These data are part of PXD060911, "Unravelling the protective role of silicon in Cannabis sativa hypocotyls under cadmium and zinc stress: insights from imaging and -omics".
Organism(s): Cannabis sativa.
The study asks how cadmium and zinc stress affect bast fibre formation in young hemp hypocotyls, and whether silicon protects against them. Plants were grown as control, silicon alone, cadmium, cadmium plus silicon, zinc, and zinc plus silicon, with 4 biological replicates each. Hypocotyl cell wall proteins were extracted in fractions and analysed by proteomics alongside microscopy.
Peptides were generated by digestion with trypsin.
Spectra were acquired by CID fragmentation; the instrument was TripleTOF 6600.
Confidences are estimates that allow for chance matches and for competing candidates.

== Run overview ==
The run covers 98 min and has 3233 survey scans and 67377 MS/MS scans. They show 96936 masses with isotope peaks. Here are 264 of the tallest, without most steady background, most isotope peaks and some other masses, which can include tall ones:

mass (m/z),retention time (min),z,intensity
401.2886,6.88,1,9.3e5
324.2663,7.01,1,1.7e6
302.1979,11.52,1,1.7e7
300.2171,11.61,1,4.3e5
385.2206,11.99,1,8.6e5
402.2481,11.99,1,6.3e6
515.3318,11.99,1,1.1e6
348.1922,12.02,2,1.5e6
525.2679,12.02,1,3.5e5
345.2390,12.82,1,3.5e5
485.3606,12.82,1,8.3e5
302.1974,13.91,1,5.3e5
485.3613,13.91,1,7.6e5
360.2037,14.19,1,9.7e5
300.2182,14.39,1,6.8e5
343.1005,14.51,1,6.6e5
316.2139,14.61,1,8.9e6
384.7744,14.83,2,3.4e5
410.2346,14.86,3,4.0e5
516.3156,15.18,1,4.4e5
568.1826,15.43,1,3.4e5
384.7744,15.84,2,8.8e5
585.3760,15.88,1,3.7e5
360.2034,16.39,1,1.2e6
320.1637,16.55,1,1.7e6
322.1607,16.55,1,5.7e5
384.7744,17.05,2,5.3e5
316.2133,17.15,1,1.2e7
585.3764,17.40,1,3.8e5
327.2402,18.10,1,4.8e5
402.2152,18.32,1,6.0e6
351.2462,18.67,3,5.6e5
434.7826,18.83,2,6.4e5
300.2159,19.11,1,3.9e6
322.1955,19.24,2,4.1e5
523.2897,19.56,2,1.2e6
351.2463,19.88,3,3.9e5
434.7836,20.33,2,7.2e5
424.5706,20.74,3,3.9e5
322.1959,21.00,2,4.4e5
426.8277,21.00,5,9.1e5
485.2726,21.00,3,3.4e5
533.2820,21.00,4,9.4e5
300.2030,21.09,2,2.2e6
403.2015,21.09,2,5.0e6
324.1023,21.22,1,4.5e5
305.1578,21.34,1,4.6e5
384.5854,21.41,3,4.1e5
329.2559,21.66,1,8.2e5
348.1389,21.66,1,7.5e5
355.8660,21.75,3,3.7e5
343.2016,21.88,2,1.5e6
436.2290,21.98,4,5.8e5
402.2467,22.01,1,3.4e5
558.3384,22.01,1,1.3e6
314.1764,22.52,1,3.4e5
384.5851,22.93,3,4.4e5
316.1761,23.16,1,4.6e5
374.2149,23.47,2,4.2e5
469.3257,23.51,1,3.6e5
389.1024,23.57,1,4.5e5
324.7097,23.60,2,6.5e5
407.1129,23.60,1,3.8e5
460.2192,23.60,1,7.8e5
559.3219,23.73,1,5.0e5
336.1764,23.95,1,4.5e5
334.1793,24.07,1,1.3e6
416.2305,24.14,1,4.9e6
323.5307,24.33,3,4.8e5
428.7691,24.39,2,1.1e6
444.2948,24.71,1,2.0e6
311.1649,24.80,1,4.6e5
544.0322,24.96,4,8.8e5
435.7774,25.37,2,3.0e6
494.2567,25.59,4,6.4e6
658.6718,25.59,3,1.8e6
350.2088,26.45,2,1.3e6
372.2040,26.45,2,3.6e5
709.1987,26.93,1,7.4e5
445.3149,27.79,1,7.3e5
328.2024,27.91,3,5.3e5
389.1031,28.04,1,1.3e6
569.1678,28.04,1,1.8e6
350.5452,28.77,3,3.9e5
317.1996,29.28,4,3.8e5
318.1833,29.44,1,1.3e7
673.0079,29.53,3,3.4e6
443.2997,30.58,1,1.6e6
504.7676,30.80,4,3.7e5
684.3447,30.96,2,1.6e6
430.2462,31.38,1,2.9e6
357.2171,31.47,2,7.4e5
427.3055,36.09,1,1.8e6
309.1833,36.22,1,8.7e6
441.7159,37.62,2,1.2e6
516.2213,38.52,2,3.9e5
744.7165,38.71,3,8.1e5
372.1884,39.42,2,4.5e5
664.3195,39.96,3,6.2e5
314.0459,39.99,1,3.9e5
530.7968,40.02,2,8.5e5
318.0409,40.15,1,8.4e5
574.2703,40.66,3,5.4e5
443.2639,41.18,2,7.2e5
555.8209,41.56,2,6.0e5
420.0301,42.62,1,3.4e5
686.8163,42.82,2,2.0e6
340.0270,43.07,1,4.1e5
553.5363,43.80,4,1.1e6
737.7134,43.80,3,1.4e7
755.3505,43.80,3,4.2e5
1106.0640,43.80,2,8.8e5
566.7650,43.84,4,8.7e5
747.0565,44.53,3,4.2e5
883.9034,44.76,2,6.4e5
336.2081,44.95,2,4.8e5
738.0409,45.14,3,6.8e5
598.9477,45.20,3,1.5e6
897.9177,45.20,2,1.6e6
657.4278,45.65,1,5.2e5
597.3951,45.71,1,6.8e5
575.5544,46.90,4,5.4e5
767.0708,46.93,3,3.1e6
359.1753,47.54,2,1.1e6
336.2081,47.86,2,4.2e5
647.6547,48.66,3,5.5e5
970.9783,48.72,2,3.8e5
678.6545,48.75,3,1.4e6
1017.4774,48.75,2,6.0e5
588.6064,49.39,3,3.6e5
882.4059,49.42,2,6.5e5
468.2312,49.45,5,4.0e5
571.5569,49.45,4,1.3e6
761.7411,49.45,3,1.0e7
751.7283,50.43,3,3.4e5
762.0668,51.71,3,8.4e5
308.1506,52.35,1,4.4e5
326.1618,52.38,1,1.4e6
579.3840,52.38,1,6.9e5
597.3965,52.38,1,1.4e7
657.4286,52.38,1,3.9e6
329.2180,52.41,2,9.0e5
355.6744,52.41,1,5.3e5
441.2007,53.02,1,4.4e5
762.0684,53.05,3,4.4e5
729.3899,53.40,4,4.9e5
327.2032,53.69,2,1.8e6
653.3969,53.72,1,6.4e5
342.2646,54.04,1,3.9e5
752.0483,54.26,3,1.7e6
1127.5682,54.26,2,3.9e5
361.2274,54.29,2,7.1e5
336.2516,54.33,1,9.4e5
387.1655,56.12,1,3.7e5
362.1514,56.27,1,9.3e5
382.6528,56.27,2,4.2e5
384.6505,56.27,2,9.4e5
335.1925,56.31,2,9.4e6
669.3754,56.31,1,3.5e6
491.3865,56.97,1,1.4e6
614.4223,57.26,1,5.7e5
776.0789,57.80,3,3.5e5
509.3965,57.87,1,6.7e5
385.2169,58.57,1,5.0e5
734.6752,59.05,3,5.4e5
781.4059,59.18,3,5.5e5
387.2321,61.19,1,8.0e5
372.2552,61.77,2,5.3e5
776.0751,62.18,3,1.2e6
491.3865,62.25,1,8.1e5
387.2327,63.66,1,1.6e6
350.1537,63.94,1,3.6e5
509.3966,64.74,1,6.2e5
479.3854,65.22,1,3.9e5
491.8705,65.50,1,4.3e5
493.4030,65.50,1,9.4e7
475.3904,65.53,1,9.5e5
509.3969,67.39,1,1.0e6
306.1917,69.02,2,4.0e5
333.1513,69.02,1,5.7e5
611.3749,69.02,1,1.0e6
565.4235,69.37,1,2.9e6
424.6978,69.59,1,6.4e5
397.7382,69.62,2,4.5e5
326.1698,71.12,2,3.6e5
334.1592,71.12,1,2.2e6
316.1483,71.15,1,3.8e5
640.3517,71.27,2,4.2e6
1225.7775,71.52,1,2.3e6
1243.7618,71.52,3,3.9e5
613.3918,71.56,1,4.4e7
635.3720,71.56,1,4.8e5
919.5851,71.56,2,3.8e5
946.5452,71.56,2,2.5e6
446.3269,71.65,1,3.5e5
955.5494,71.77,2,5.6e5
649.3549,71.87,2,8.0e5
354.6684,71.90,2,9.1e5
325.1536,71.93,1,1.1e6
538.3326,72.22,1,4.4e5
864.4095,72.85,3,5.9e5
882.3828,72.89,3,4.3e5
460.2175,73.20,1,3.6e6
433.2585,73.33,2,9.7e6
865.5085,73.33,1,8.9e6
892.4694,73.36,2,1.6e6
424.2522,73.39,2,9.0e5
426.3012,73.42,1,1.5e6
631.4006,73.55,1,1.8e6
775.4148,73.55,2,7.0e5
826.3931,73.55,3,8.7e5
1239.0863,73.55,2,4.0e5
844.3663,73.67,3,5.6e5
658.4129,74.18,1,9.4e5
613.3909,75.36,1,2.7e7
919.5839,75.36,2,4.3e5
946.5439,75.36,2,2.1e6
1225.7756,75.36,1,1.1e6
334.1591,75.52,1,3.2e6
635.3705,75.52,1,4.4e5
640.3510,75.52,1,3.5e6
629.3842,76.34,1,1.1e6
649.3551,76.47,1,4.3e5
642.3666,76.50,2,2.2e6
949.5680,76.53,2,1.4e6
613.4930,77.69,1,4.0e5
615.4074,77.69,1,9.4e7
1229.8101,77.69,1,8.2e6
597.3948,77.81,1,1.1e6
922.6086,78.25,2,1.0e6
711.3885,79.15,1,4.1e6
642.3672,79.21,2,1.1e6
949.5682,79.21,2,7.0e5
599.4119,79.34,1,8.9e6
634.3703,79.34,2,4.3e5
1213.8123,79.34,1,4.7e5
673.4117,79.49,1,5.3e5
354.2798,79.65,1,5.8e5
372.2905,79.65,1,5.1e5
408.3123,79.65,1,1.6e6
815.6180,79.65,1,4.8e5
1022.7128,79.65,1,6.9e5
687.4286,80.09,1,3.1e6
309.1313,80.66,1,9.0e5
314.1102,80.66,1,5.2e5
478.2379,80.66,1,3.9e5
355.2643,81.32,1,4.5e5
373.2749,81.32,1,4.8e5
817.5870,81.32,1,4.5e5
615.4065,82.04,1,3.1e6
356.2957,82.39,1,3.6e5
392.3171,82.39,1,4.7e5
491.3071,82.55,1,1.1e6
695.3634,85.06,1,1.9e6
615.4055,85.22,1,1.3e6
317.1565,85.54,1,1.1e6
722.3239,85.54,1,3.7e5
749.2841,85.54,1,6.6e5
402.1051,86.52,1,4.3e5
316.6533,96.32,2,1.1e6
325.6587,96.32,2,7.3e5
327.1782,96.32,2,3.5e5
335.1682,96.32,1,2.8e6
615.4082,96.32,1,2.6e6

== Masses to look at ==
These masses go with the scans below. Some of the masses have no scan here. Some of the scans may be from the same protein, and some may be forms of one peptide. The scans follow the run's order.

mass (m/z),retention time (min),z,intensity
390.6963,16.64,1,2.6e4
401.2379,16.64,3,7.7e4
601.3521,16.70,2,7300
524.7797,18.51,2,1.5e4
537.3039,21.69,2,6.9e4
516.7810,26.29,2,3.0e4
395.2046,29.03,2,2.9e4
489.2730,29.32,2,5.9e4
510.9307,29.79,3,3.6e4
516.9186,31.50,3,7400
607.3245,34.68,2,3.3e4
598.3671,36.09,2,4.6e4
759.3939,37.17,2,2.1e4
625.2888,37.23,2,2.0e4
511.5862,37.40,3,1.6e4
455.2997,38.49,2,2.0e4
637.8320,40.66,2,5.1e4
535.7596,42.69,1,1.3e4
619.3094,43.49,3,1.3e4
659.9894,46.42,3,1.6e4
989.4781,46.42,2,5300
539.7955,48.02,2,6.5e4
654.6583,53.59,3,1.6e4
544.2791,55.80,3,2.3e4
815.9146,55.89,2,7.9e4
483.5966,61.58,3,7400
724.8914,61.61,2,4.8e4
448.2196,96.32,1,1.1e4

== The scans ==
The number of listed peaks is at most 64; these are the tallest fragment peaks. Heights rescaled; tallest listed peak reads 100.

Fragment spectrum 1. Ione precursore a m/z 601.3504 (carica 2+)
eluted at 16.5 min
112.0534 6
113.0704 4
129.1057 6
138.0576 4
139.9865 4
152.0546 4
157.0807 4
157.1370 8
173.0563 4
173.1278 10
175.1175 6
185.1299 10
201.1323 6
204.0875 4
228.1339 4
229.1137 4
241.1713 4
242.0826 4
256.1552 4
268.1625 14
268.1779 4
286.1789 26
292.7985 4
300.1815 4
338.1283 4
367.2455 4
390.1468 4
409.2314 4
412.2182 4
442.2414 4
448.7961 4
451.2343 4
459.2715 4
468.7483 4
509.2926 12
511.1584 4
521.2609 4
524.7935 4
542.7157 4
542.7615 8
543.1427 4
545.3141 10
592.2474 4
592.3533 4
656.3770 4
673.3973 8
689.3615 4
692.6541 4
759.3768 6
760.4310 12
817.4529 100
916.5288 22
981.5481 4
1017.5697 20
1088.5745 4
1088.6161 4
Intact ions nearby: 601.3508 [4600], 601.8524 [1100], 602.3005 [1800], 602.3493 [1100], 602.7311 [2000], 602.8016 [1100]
Matched peaks: 673.3973 [y6], 760.4310 [y7 +S], 817.4529 [y8 +G], 409.2314 [y8(2+)], 916.5288 [y9 +V], 1017.5697 [y10 +T], 509.2926 [y10(2+)], 1088.6161 [y11 +A], 185.1299 [b2 +IA], 286.1789 [b3 +T], 656.3770 [y6-17], 268.1625 [b3-18], 157.1370 [a2], 592.3533 [p-18(2+)]
Potential peptides:
#1 IATVGSAGEIRK (prob. 99%)

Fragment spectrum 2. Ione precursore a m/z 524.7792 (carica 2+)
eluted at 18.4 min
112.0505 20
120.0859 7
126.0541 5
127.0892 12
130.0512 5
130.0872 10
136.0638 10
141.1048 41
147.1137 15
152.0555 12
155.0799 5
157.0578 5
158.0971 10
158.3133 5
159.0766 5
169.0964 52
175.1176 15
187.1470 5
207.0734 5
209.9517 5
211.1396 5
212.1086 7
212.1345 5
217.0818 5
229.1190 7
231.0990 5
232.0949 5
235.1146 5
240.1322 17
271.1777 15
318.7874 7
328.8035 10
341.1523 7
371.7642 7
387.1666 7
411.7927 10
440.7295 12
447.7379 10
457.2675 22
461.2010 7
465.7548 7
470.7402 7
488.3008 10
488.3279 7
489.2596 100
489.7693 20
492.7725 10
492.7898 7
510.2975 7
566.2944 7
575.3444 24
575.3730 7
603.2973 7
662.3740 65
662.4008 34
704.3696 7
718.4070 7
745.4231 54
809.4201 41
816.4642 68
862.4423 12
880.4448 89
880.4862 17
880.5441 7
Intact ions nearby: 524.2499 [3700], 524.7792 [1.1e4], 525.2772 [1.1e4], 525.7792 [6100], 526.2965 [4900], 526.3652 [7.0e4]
Matched peaks: 175.1176 [y1 +R], 488.3279 [y4 +SLI], 575.3444 [y5 +S], 662.3740 [y6 +S], 809.4201 [y7 +M(ox)], 880.4448 [y8 +A], 440.7295 [y8(2+)], 489.2596 [y9(2+) +P], 169.0964 [b2 +AP], 240.1322 [b3 +A], 387.1666 [b4 +M(ox)], 271.1777 [y2-17], 862.4423 [y8-18], 141.1048 [a2], 212.1345 [a3], 492.7725 [p-64(2+)]
Potential peptides:
#1 APAM(ox)SSSLIR (prob. 99%)

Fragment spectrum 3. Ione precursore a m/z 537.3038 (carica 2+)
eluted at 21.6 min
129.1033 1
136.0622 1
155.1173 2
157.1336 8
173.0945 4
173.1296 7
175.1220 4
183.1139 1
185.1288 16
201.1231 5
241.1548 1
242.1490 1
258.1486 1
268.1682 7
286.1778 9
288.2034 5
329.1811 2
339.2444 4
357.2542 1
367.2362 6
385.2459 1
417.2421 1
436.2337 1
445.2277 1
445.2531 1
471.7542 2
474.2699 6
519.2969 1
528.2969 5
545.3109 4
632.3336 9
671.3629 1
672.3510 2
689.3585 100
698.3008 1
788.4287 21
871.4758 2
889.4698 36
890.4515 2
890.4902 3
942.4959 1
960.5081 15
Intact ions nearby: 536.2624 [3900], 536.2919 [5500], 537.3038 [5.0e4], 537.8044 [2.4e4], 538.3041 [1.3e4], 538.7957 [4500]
Compared with scan 1, the neutral mass is about 128.09 Da lighter. The peaks in common include that scan's b2 and b3. Shifted by that mass: scan 1's y6 to 545.3109 (y5 here), y7 to 632.3336 (y6 here), y8 to 689.3585 (y7 here), y9 to 788.4287 (y8 here), y10 to 889.4698 (y9 here).
Matched peaks: 175.1220 [y1 +R], 288.2034 [y2 +I], 417.2421 [y3 +E], 474.2699 [y4 +G], 545.3109 [y5 +A], 632.3336 [y6 +S], 689.3585 [y7 +G], 788.4287 [y8 +V], 889.4698 [y9 +T], 960.5081 [y10 +A], 185.1288 [b2 +IA], 286.1778 [b3 +T], 385.2459 [b4 +V], 871.4758 [y9-18], 436.2337 [y9-18(2+)], 942.4959 [y10-18], 471.7542 [y10-18(2+)], 268.1682 [b3-18], 367.2362 [b4-18], 157.1336 [a2], 528.2969 [p-18(2+)], 173.1296 [internal TV-28], 183.1139 [internal TV-18], 201.1231 [internal TV], 329.1811 [internal ATVG]
Potential peptides:
#1 IATVGSAGEIR (prob. 99%)

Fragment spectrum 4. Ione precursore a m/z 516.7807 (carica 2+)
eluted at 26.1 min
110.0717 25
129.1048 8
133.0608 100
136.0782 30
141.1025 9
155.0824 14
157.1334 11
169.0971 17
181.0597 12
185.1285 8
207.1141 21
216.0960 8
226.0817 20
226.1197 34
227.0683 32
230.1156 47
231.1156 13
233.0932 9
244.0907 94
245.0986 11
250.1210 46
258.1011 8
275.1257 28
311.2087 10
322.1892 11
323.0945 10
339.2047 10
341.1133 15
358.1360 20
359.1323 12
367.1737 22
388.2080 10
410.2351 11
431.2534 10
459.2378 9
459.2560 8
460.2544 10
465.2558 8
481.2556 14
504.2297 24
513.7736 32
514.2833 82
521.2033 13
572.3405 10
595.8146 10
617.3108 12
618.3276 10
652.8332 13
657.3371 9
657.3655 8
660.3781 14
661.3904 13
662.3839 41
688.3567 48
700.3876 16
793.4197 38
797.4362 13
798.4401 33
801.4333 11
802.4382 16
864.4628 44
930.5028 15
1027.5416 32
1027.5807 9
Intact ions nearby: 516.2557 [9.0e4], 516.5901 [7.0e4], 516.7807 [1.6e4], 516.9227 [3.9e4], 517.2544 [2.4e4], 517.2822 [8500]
Relative to scan 2, this peptide measures about 16.00 Da lighter. The peaks in common include scan 2's b2 and y6. Shifted by that mass, divided by the ion's charge: that scan's y7 to 793.4197, y8 to 864.4628, y9(2+) to 481.2556.
Matched peaks: 662.3839 [y6], 793.4197 [y7 +M], 864.4628 [y8 +A], 481.2556 [y9(2+) +P], 169.0971 [b2 +AP], 388.2080 [y7-18(2+)], 141.1025 [a2]
Potential peptides:
#1 APAMSSSLIR (prob. 90%)

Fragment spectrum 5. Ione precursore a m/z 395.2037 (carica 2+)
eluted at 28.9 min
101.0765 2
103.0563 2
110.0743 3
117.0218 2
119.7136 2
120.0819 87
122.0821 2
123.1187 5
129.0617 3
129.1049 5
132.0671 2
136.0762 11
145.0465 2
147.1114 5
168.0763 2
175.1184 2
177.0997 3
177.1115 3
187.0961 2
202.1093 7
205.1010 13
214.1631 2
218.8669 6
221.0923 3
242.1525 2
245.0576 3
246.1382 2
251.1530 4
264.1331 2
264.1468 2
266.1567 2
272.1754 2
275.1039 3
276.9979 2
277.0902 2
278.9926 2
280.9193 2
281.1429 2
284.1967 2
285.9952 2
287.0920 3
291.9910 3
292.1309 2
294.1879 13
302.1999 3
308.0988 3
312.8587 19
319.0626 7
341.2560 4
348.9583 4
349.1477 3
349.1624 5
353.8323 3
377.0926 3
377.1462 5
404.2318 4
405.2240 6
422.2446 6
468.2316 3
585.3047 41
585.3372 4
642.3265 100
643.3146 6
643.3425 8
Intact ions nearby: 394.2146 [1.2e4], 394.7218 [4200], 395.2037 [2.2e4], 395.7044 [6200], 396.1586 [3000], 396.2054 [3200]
Matched peaks: 147.1114 [y1 +K], 585.3047 [y5], 642.3265 [y6 +G], 205.1010 [b2 +FG], 292.1309 [b3 +S], 349.1477 [b4 +G], 177.0997 [a2], 264.1331 [a3], 120.0819 [immonium F]
Potential peptides:
#1 FGSGFFK (prob. 80%)

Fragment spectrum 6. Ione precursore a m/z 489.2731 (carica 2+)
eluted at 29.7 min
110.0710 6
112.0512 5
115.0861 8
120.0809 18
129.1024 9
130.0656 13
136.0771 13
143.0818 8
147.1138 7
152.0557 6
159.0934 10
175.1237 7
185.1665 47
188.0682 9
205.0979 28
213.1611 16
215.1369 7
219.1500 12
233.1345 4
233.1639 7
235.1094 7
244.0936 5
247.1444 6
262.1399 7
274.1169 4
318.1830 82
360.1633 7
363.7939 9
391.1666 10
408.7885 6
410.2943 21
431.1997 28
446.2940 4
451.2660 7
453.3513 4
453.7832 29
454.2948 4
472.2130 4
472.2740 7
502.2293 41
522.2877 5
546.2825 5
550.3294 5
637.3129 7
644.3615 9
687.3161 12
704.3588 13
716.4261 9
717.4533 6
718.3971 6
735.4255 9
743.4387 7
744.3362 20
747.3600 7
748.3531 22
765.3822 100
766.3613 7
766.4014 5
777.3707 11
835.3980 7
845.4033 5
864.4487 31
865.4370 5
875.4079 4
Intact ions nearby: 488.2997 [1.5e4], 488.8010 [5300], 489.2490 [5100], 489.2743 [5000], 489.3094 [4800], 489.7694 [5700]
Matched peaks: 147.1138 [y1 +K], 262.1399 [y2 +D], 522.2877 [y4 +FI], 637.3129 [y5 +D], 765.3822 [y6 +Q], 864.4487 [y7 +V], 213.1611 [b2 +IV], 129.1024 [y1-18], 747.3600 [y6-18], 748.3531 [y6-17], 185.1665 [a2], 120.0809 [immonium F]
Potential peptides:
#1 IVQDFIDK (prob. 99%)

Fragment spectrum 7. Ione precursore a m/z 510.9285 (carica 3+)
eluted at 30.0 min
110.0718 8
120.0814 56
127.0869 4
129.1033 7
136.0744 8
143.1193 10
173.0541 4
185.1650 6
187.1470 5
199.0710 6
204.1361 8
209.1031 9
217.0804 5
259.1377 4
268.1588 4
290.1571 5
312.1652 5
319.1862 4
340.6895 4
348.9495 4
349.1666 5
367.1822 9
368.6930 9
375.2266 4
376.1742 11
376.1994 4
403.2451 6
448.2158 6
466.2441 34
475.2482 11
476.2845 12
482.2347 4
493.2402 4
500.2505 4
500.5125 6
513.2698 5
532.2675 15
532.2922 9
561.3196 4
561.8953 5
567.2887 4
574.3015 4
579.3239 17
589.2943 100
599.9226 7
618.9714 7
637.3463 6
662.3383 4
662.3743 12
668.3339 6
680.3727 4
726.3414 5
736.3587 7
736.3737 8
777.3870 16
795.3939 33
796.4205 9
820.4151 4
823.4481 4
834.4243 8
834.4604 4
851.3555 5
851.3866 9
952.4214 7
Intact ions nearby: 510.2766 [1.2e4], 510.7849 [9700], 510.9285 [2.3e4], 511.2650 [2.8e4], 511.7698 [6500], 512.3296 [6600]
Matched peaks: 204.1361 [y2 +GK], 475.2482 [y5 +VGD], 532.2675 [y6 +G], 589.2943 [y7 +G], 736.3587 [y8 +F], 851.3866 [y9 +D], 952.4214 [y10 +T], 209.1031 [b2 +AH], 466.2441 [b5 +SAV], 579.3239 [b6 +L], 680.3727 [b7 +T], 340.6895 [b7(2+)], 795.3939 [b8 +D], 500.2505 [b10(2+) +FG], 129.1033 [y1-18], 349.1666 [b4-18], 561.3196 [b6-18], 662.3743 [b7-18], 777.3870 [b8-18], 173.0541 [internal GD], 199.0710 [internal TD-18], 217.0804 [internal TD], 110.0718 [immonium H], 120.0814 [immonium F]
Potential peptides:
#1 AHSAVLTDFGGVGDGK (prob. 99%)

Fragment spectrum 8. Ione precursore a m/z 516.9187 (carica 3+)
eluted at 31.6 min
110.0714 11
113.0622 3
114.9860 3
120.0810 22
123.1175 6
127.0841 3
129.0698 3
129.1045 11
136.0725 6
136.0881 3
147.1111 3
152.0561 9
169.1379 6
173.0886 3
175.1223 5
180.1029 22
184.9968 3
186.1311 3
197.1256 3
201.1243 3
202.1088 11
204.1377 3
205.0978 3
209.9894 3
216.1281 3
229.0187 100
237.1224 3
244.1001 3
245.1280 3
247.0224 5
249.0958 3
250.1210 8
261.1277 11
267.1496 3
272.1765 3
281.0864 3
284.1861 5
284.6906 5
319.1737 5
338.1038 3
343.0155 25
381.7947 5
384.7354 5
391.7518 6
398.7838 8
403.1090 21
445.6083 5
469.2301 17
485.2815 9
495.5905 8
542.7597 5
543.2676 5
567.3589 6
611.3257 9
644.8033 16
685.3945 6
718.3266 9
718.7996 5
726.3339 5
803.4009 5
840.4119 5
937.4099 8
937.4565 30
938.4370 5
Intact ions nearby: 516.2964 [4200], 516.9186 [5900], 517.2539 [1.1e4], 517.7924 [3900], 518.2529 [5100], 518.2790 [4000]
Matched peaks: 175.1223 [y1 +R], 611.3257 [y5], 840.4119 [y7 +ND], 937.4565 [y8 +P], 469.2301 [y8(2+)], 542.7597 [y9(2+) +F], 644.8033 [y11(2+) +GF], 718.3266 [y12(2+) +M(ox)], 261.1277 [b2 +LM(ox)], 110.0714 [immonium H], 120.0810 [immonium F]
Potential peptides:
#1 LM(ox)GFFPNDHEVAR (prob. 99%)

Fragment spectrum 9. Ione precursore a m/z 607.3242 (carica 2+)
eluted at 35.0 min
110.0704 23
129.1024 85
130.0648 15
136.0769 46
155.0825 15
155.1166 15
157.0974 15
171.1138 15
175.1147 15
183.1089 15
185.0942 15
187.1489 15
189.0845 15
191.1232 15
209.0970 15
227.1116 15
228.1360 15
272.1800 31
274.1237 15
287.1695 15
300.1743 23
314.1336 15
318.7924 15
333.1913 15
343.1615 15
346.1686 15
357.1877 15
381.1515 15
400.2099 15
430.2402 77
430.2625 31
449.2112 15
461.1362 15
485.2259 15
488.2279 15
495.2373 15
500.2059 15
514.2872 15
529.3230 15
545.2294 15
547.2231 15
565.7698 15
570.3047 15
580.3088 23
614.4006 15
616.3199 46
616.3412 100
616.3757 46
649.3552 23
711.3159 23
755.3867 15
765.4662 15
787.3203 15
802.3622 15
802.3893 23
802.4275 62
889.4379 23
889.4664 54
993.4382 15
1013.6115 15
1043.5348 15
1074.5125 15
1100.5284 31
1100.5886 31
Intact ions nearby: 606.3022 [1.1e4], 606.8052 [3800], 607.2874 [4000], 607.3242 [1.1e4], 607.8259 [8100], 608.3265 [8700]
Matched peaks: 333.1913 [y3 +TGR], 430.2402 [y4 +P], 616.3412 [y6 +SV], 802.4275 [y7 +W], 889.4664 [y8 +S], 1043.5348 [y10 +GP], 171.1138 [b2 +IG], 228.1360 [b3 +G]
Potential peptides:
#1 IGGPSWSVPTGR (prob. 99%)

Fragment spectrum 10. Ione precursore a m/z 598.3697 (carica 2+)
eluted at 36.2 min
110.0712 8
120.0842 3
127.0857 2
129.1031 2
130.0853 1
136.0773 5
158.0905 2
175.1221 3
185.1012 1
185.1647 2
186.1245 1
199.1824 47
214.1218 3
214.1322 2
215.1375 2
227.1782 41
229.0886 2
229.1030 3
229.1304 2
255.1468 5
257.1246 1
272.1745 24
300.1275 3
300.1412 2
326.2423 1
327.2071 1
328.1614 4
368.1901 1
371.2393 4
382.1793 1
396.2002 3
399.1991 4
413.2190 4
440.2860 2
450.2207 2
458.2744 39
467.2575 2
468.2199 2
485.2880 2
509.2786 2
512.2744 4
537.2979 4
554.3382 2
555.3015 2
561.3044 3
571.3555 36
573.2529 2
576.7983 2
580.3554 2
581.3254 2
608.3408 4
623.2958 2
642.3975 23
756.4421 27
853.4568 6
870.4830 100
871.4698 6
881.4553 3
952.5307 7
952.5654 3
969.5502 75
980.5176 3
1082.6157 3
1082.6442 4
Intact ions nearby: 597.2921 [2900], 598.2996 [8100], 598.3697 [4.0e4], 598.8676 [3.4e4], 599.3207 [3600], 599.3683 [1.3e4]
Matched peaks: 175.1221 [y1 +R], 272.1745 [y2 +P], 371.2393 [y3 +V], 458.2744 [y4 +S], 571.3555 [y5 +I], 642.3975 [y6 +A], 756.4421 [y7 +N], 870.4830 [y8 +N], 969.5502 [y9 +V], 485.2880 [y9(2+)], 1082.6442 [y10 +L], 227.1782 [b2 +LL], 326.2423 [b3 +V], 440.2860 [b4 +N], 554.3382 [b5 +N], 158.0905 [y1-17], 255.1468 [y2-17], 853.4568 [y8-17], 952.5307 [y9-17], 537.2979 [b5-17], 608.3408 [b6-17], 199.1824 [a2], 186.1245 [internal VN-28], 214.1218 [internal VN], 327.2071 [internal LVN], 328.1614 [internal VNN], 399.1991 [internal VNNA], 413.2190 [internal NNAI]
Potential peptides:
#1 LLVNNAISVPR (prob. 99%)

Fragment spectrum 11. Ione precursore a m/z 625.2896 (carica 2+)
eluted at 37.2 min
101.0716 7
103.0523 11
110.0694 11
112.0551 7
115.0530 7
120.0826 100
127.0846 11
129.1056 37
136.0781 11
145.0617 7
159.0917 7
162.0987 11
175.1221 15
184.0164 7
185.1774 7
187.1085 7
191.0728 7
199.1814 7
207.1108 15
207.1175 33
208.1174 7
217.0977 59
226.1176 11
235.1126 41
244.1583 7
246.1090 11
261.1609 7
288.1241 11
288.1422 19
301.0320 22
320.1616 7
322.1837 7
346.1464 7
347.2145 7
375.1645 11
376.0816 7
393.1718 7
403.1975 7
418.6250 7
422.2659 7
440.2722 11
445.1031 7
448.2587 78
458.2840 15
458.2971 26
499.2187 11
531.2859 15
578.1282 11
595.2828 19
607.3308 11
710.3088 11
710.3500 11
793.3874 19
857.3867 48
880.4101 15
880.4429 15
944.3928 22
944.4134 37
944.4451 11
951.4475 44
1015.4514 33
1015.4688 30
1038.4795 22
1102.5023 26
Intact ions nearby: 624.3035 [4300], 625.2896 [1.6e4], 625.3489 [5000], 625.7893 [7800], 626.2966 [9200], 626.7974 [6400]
Matched peaks: 448.2587 [y4], 595.2828 [y5 +M(ox)], 710.3088 [y6 +D], 857.3867 [y7 +F], 944.4134 [y8 +S], 1015.4514 [y9 +A], 1102.5023 [y10 +S], 393.1718 [b4], 793.3874 [y7-64], 880.4101 [y8-64], 951.4475 [y9-64], 499.2187 [y9-18(2+)], 1038.4795 [y10-64], 217.0977 [b2-18], 375.1645 [b4-18], 207.1108 [a2], 246.1090 [internal SAS], 120.0826 [immonium F]
Potential peptides:
#1 FSASFDM(ox)PGFK (prob. 99%)

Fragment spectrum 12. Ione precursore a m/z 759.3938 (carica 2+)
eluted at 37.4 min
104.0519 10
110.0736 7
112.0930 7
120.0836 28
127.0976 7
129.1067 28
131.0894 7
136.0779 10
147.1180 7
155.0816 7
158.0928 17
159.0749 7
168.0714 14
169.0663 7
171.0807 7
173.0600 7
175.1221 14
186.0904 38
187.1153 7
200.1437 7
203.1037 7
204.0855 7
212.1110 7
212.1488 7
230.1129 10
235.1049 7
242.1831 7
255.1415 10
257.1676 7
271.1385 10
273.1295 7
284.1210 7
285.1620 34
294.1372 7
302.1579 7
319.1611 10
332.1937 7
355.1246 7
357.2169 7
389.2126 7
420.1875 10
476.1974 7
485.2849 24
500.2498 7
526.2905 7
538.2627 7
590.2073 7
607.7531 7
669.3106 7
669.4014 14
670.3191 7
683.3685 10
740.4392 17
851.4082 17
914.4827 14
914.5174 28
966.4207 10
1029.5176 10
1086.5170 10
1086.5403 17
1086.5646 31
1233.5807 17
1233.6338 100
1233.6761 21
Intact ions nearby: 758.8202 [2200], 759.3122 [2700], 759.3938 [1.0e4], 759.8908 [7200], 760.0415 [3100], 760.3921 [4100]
Matched peaks: 175.1221 [y1 +R], 485.2849 [y5], 669.4014 [y7 +LA], 740.4392 [y8 +A], 914.5174 [y10 +SS], 1029.5176 [y11 +D], 1086.5646 [y12 +G], 1233.6338 [y13 +F], 186.0904 [b2 +NA], 285.1620 [b3 +V], 158.0928 [a2], 257.1676 [a3], 120.0836 [immonium F]
Potential peptides:
#1 NAVFGDSSALAPGGVR (prob. 99%)

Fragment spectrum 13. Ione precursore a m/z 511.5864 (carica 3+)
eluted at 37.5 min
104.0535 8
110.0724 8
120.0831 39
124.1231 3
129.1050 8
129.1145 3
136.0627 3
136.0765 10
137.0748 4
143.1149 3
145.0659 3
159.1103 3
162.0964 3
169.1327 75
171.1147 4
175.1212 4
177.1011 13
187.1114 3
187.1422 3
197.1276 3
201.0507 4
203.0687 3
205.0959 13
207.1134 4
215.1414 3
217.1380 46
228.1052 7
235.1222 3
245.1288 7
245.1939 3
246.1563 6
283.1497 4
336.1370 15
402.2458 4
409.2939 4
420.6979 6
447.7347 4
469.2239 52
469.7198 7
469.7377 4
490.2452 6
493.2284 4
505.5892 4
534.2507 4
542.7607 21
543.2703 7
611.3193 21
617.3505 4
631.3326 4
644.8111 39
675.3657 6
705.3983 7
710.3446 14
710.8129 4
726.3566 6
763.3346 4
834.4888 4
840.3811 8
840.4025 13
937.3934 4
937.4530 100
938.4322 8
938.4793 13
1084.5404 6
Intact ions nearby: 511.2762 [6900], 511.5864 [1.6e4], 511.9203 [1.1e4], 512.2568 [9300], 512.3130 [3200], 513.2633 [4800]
Against scan 8, this peptide measures about 16.00 Da lighter. Shared peaks include scan 8's y1, y5, y7, y8, y8(2+), y9(2+) and y11(2+). Shifted by that mass: scan 8's b2 to 245.1288.
Matched peaks: 175.1212 [y1 +R], 246.1563 [y2 +A], 611.3193 [y5 +HEV], 726.3566 [y6 +D], 840.4025 [y7 +N], 420.6979 [y7(2+)], 937.4530 [y8 +P], 469.2239 [y8(2+)], 542.7607 [y9(2+) +F], 644.8111 [y11(2+) +GF], 245.1288 [b2 +LM], 534.2507 [y9-17(2+)], 217.1380 [a2], 171.1147 [internal VA], 177.1011 [internal GF-28], 205.0959 [internal GF], 336.1370 [internal MGF], 104.0535 [immonium M], 110.0724 [immonium H], 120.0831 [immonium F], 129.1145 [immonium R]
Potential peptides:
#1 LMGFFPNDHEVAR (prob. 99%)

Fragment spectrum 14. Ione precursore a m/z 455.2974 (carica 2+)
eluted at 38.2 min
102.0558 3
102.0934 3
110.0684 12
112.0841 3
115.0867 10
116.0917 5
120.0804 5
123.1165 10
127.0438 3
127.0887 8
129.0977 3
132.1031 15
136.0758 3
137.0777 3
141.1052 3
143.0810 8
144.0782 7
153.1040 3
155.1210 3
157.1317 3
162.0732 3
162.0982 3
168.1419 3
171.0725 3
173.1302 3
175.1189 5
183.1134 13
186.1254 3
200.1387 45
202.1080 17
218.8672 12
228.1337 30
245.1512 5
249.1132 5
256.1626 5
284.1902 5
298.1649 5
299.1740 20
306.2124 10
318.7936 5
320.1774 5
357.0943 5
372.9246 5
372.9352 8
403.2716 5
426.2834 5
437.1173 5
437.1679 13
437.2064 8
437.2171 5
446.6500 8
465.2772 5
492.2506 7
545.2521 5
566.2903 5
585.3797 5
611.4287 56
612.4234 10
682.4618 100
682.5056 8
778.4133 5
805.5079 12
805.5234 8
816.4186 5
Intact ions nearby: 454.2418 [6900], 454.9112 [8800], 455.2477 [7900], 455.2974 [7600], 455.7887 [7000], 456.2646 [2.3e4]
Matched peaks: 175.1189 [y1 +R], 611.4287 [y5], 306.2124 [y5(2+)], 682.4618 [y6 +A], 228.1337 [b2 +NI], 299.1740 [b3 +A], 200.1387 [a2]
Potential peptides:
#1 NIAPLILR (prob. 55%)

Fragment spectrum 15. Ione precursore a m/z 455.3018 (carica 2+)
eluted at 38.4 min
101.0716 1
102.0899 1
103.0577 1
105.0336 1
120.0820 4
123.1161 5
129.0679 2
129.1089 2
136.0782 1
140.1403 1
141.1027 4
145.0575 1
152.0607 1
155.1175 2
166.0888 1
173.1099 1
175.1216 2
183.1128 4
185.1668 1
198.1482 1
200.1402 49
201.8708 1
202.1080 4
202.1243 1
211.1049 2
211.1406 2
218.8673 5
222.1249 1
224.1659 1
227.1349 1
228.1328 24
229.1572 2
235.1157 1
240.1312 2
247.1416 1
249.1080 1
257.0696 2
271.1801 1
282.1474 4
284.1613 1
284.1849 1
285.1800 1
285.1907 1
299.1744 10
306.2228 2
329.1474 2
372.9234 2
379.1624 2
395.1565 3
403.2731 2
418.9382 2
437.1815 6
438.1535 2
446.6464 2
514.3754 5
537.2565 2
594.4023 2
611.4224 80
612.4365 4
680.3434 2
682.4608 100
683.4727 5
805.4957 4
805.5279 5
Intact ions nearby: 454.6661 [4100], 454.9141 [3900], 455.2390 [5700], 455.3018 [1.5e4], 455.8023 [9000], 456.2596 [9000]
Matched peaks: 175.1216 [y1 +R], 514.3754 [y4 +LIL], 611.4224 [y5 +P], 682.4608 [y6 +A], 228.1328 [b2 +NI], 299.1744 [b3 +A], 594.4023 [y5-17], 211.1049 [b2-17], 282.1474 [b3-17], 200.1402 [a2], 271.1801 [a3]
Potential peptides:
#1 NIAPLILR (prob. 90%)

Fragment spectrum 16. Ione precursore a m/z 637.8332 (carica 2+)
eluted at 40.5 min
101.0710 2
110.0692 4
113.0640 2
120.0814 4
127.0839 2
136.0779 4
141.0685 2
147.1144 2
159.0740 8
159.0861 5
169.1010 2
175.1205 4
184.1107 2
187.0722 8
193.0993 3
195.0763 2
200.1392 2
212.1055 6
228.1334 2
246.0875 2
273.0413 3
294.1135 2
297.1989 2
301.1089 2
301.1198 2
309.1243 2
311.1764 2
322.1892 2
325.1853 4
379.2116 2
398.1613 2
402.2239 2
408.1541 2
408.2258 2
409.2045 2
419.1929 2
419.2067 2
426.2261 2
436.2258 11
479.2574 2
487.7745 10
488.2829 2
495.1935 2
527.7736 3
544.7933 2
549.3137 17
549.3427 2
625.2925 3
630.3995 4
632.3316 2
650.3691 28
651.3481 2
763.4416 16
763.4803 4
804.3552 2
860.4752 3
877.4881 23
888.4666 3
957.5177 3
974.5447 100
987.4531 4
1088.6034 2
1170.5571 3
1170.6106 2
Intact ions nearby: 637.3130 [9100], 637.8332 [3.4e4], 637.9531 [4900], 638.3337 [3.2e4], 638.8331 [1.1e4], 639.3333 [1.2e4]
Matched peaks: 175.1205 [y1 +R], 322.1892 [y2 +F], 379.2116 [y3 +G], 436.2258 [y4 +G], 549.3137 [y5 +L], 650.3691 [y6 +T], 763.4416 [y7 +L], 877.4881 [y8 +N], 974.5447 [y9 +P], 487.7745 [y9(2+)], 1088.6034 [y10 +N], 544.7933 [y10(2+)], 187.0722 [b2 +DA], 301.1089 [b3 +N], 398.1613 [b4 +P], 625.2925 [b6 +NL], 419.2067 [y4-17], 860.4752 [y8-17], 957.5177 [y9-17], 479.2574 [y9-17(2+)], 159.0740 [a2], 200.1392 [internal NL-28], 228.1334 [internal NL], 325.1853 [internal PNL], 120.0814 [immonium F]
Potential peptides:
#1 DANPNLTLGGFR (prob. 99%)

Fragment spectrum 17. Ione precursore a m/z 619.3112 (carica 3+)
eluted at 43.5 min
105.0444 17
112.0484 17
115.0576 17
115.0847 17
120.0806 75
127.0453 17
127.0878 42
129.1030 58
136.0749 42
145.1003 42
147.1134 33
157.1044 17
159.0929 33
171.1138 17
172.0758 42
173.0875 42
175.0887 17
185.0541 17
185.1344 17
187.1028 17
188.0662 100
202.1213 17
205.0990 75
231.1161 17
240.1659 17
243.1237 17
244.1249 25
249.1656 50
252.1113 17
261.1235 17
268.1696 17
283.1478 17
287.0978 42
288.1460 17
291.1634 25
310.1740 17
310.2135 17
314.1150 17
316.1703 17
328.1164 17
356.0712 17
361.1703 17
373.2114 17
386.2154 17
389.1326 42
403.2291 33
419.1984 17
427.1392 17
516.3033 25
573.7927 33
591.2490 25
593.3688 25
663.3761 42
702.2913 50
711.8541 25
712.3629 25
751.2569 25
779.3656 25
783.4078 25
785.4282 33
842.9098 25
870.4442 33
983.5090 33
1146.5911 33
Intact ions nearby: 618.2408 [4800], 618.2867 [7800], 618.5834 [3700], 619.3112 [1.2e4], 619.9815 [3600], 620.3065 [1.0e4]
Matched peaks: 147.1134 [y1 +K], 291.1634 [y3 +SG], 783.4078 [y7], 870.4442 [y8 +S], 983.5090 [y9 +L], 1146.5911 [y10 +Y], 573.7927 [y10(2+)], 842.9098 [y14(2+)], 287.0978 [b3 +GND], 129.1030 [y1-18], 120.0806 [immonium F], 136.0749 [immonium Y]
Potential peptides:
#1 GNDFYLYLSHNQLSGK (prob. 99%)

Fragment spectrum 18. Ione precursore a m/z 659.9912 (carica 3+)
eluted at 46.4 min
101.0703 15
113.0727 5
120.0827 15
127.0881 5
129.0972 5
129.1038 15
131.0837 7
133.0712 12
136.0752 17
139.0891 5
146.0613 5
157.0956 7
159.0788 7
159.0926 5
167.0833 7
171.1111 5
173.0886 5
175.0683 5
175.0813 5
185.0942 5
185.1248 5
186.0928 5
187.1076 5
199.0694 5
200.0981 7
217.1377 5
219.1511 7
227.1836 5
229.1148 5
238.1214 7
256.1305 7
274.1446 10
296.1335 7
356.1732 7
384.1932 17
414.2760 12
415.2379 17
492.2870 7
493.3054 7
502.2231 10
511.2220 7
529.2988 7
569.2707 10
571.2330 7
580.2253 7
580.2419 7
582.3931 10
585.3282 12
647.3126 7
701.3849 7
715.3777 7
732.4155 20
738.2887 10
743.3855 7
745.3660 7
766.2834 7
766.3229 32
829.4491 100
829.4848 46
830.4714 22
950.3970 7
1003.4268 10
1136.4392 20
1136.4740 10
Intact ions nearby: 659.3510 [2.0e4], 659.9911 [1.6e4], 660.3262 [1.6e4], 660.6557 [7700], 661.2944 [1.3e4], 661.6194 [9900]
Matched peaks: 414.2760 [y4], 585.3282 [y6 +GN], 732.4155 [y7 +F], 829.4491 [y8 +P], 415.2379 [y8(2+)], 171.1111 [b2 +LG], 580.2419 [b5 +M(ox)FD], 766.3229 [b7 +GE], 950.3970 [b9 +PS], 129.1038 [y1-18], 715.3777 [y7-17], 1003.4268 [b10-18], 238.1214 [internal PSA-18], 256.1305 [internal PSA], 101.0703 [immonium Q], 120.0827 [immonium F]
Potential peptides:
#1 LGM(ox)FDGEPSAQPFGNLGPK (prob. 90%)

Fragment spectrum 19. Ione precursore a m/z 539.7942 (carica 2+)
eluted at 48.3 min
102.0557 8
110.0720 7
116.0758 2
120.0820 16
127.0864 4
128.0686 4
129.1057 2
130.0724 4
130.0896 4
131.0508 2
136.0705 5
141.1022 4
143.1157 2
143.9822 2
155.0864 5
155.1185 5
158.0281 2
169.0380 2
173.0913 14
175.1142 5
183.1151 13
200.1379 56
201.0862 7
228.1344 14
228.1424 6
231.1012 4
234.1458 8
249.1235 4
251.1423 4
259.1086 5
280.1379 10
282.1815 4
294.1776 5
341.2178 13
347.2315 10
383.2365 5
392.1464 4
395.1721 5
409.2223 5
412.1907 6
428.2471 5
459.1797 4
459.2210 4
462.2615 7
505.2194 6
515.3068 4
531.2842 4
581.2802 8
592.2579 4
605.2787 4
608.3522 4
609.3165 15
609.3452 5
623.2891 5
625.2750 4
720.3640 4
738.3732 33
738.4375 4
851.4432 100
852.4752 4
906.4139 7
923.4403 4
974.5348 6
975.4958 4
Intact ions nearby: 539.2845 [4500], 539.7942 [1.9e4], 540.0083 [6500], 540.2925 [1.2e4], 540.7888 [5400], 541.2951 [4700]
Matched peaks: 234.1458 [y2 +SK], 347.2315 [y3 +L], 462.2615 [y4 +D], 609.3165 [y5 +F], 738.3732 [y6 +E], 851.4432 [y7 +L], 228.1344 [b2 +NL], 341.2178 [b3 +L], 720.3640 [y6-18], 200.1379 [a2], 531.2842 [p-17(2+)], 392.1464 [internal EFD], 102.0557 [immonium E], 120.0820 [immonium F]
Potential peptides:
#1 NLLEFDLSK (prob. 99%)

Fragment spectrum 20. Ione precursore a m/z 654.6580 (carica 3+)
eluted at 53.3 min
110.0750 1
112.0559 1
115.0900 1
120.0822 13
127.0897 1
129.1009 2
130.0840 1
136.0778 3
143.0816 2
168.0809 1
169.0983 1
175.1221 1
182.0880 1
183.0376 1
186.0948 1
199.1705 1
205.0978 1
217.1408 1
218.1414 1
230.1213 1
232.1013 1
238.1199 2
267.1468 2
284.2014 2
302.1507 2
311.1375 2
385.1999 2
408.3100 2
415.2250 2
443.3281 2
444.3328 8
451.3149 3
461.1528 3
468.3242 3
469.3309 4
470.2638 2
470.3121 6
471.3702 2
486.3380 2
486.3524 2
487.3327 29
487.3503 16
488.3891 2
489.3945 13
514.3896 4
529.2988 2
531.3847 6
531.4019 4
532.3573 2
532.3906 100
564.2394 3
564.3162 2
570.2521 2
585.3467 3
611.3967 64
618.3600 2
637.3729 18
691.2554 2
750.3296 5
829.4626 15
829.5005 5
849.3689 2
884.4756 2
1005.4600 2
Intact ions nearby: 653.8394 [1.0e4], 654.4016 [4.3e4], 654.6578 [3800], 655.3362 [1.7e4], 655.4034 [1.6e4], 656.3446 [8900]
Matched peaks: 585.3467 [y6], 829.4626 [y8 +PF], 415.2250 [y8(2+)], 302.1507 [b3 +LGM], 564.2394 [b5 +FD], 129.1009 [y1-18], 130.0840 [y1-17], 120.0822 [immonium F]
Potential peptides:
#1 LGMFDGEPSAQPFGNLGPK (prob. 60%)

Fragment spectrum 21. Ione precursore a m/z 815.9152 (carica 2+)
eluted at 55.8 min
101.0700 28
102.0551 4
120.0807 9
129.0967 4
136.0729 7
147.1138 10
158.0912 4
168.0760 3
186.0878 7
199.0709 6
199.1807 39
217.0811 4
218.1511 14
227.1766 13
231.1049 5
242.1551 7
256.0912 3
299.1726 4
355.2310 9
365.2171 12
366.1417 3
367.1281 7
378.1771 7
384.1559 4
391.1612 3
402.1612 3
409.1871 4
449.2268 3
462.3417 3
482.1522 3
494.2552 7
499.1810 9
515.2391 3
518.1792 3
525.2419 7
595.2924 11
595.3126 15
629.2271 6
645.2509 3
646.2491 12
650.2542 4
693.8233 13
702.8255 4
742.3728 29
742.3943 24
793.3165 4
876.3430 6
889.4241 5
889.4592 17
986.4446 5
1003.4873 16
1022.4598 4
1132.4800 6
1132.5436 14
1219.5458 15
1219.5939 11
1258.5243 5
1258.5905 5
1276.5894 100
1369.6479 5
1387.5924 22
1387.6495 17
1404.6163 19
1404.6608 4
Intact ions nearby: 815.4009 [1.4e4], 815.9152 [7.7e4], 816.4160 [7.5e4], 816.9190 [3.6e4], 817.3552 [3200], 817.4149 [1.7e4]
Matched peaks: 147.1138 [y1 +K], 218.1511 [y2 +A], 365.2171 [y3 +F], 494.2552 [y4 +E], 595.3126 [y5 +T], 889.4592 [y7 +FF], 1003.4873 [y8 +N], 1132.5436 [y9 +E], 1219.5458 [y10 +S], 1276.5894 [y11 +G], 1404.6608 [y12 +Q], 702.8255 [y12(2+)], 227.1766 [b2 +LL], 355.2310 [b3 +Q], 742.3728 [b7], 889.4241 [b8 +F], 986.4446 [y8-17], 1258.5905 [y11-18], 1387.5924 [y12-17], 693.8233 [y12-18(2+)], 199.1807 [a2], 158.0912 [internal QG-28], 186.0878 [internal QG], 199.0709 [internal SE-18], 217.0811 [internal SE], 299.1726 [internal LQG], 391.1612 [internal ENF], 402.1612 [internal QGSE], 409.1871 [internal NFF], 101.0700 [immonium Q], 102.0551 [immonium E], 120.0807 [immonium F]
Potential peptides:
#1 LLQGSENFFTEFAK (prob. 99%)

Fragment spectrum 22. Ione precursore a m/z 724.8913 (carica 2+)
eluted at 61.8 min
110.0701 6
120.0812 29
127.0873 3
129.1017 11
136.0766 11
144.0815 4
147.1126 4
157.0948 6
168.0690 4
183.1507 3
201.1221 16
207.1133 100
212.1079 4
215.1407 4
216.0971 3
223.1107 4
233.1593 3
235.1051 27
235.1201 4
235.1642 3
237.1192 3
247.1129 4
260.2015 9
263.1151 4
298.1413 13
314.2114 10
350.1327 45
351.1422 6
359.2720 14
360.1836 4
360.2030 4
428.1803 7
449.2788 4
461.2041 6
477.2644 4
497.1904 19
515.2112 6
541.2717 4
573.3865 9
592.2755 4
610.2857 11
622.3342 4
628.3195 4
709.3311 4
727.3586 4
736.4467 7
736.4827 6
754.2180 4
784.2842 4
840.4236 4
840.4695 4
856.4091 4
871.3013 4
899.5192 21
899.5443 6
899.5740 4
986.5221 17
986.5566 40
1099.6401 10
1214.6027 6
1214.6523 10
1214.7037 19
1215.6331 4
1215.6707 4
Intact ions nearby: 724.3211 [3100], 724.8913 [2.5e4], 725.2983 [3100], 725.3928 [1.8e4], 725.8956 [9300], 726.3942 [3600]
Matched peaks: 147.1126 [y1 +K], 260.2015 [y2 +L], 359.2720 [y3 +V], 573.3865 [y5 +TL], 736.4467 [y6 +Y], 899.5192 [y7 +Y], 986.5566 [y8 +S], 1099.6401 [y9 +L], 1214.6523 [y10 +D], 235.1051 [b2 +SF], 350.1327 [b3 +D], 129.1017 [y1-18], 207.1133 [a2], 201.1221 [internal LS], 428.1803 [internal YYT], 515.2112 [internal SYYT], 120.0812 [immonium F], 136.0766 [immonium Y]
Potential peptides:
#1 SFDLSYYTLVLK (prob. 99%)

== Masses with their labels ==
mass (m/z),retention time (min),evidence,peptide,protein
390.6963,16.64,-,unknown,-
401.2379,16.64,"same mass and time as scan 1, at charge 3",IATVGSAGEIRK,peroxidase (A0A7J6F9L1)
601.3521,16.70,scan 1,IATVGSAGEIRK,peroxidase (A0A7J6F9L1)
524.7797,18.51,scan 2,APAM(ox)SSSLIR,Peroxidase (A0A803QJY5)
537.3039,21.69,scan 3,IATVGSAGEIR,peroxidase (A0A7J6F9L1)
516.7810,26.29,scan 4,APAMSSSLIR,Peroxidase (A0A803QJY5)
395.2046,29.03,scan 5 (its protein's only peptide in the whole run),FGSGFFK (uncertain),"CCHC-type domain-containing protein (A0A803P0P8), if the peptide is right (rests on one peptide)"
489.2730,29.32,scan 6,IVQDFIDK,Peroxidase (A0A803QJY5)
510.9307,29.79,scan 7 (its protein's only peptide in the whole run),AHSAVLTDFGGVGDGK,Mechanosensitive ion channel MscS domain-containing protein (A0A803NXE0) (rests on one peptide)
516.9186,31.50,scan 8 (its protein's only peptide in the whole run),LM(ox)GFFPNDHEVAR,NADH-ubiquinone oxidoreductase 21kDa subunit N-terminal domain-containing protein (A0A7J6G894) (rests on one peptide)
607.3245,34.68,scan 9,IGGPSWSVPTGR,Peroxidase (A0A803QJY5)
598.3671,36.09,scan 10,LLVNNAISVPR,Fibronectin type III-like domain-containing protein (A0A7J6EKS8)
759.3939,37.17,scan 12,NAVFGDSSALAPGGVR,Serine hydroxymethyltransferase (A0A7J6EF43)
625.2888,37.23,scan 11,FSASFDM(ox)PGFK,Serine hydroxymethyltransferase (A0A7J6EF43)
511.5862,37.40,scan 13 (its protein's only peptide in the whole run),LMGFFPNDHEVAR,NADH-ubiquinone oxidoreductase 21kDa subunit N-terminal domain-containing protein (A0A7J6G894) (rests on one peptide)
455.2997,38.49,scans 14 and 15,NIAPLILR,L-ascorbate peroxidase (A0AB40ECB2)
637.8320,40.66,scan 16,DANPNLTLGGFR,Peroxidase (A0A803QJY5)
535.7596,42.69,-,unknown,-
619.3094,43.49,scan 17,GNDFYLYLSHNQLSGK,Leucine-rich repeat-containing N-terminal plant-type domain-containing protein (A0A7J6I653)
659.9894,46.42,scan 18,LGM(ox)FDGEPSAQPFGNLGPK,Fibronectin type III-like domain-containing protein (A0A7J6EKS8)
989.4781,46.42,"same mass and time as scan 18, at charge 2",LGM(ox)FDGEPSAQPFGNLGPK,Fibronectin type III-like domain-containing protein (A0A7J6EKS8)
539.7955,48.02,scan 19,NLLEFDLSK,Leucine-rich repeat-containing N-terminal plant-type domain-containing protein (A0A7J6I653)
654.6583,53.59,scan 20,LGMFDGEPSAQPFGNLGPK (uncertain),"Fibronectin type III-like domain-containing protein (A0A7J6EKS8), if the peptide is right"
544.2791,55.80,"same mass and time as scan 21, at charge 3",LLQGSENFFTEFAK,Peroxidase (A0A803QJY5)
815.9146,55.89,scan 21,LLQGSENFFTEFAK,Peroxidase (A0A803QJY5)
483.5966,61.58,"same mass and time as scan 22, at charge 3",SFDLSYYTLVLK,Peroxidase (A0A803QJY5)
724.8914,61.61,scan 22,SFDLSYYTLVLK,Peroxidase (A0A803QJY5)
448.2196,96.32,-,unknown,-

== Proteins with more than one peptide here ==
- Scans 1 and 3: 2 peptides of peroxidase (F8388_025831, A0A7J6F9L1). These scans cover residues 231-242 of its 665 residues.
- Scans 2, 4, 6, 9, 16, 21 and 22: 6 peptides of Peroxidase (A0A803QJY5). These scans cover residues 40-47, 52-61, 89-100, 134-145, 250-261 and 285-298 of its 324 residues.
- Scans 10 and 18: 2 peptides of Fibronectin type III-like domain-containing protein (G4B88_018173, A0A7J6EKS8). These scans cover residues 679-689 and 956-974 of its 1371 residues. Scan 20 may belong here too.
- Scans 11 and 12: 2 peptides of Serine hydroxymethyltransferase (F8388_003773, A0A7J6EF43). These scans cover residues 374-389 and 453-463 of its 471 residues.
- Scans 17 and 19: 2 peptides of Leucine-rich repeat-containing N-terminal plant-type domain-containing protein (G4B88_012294, A0A7J6I653). These scans cover residues 195-210 and 253-261 of its 672 residues.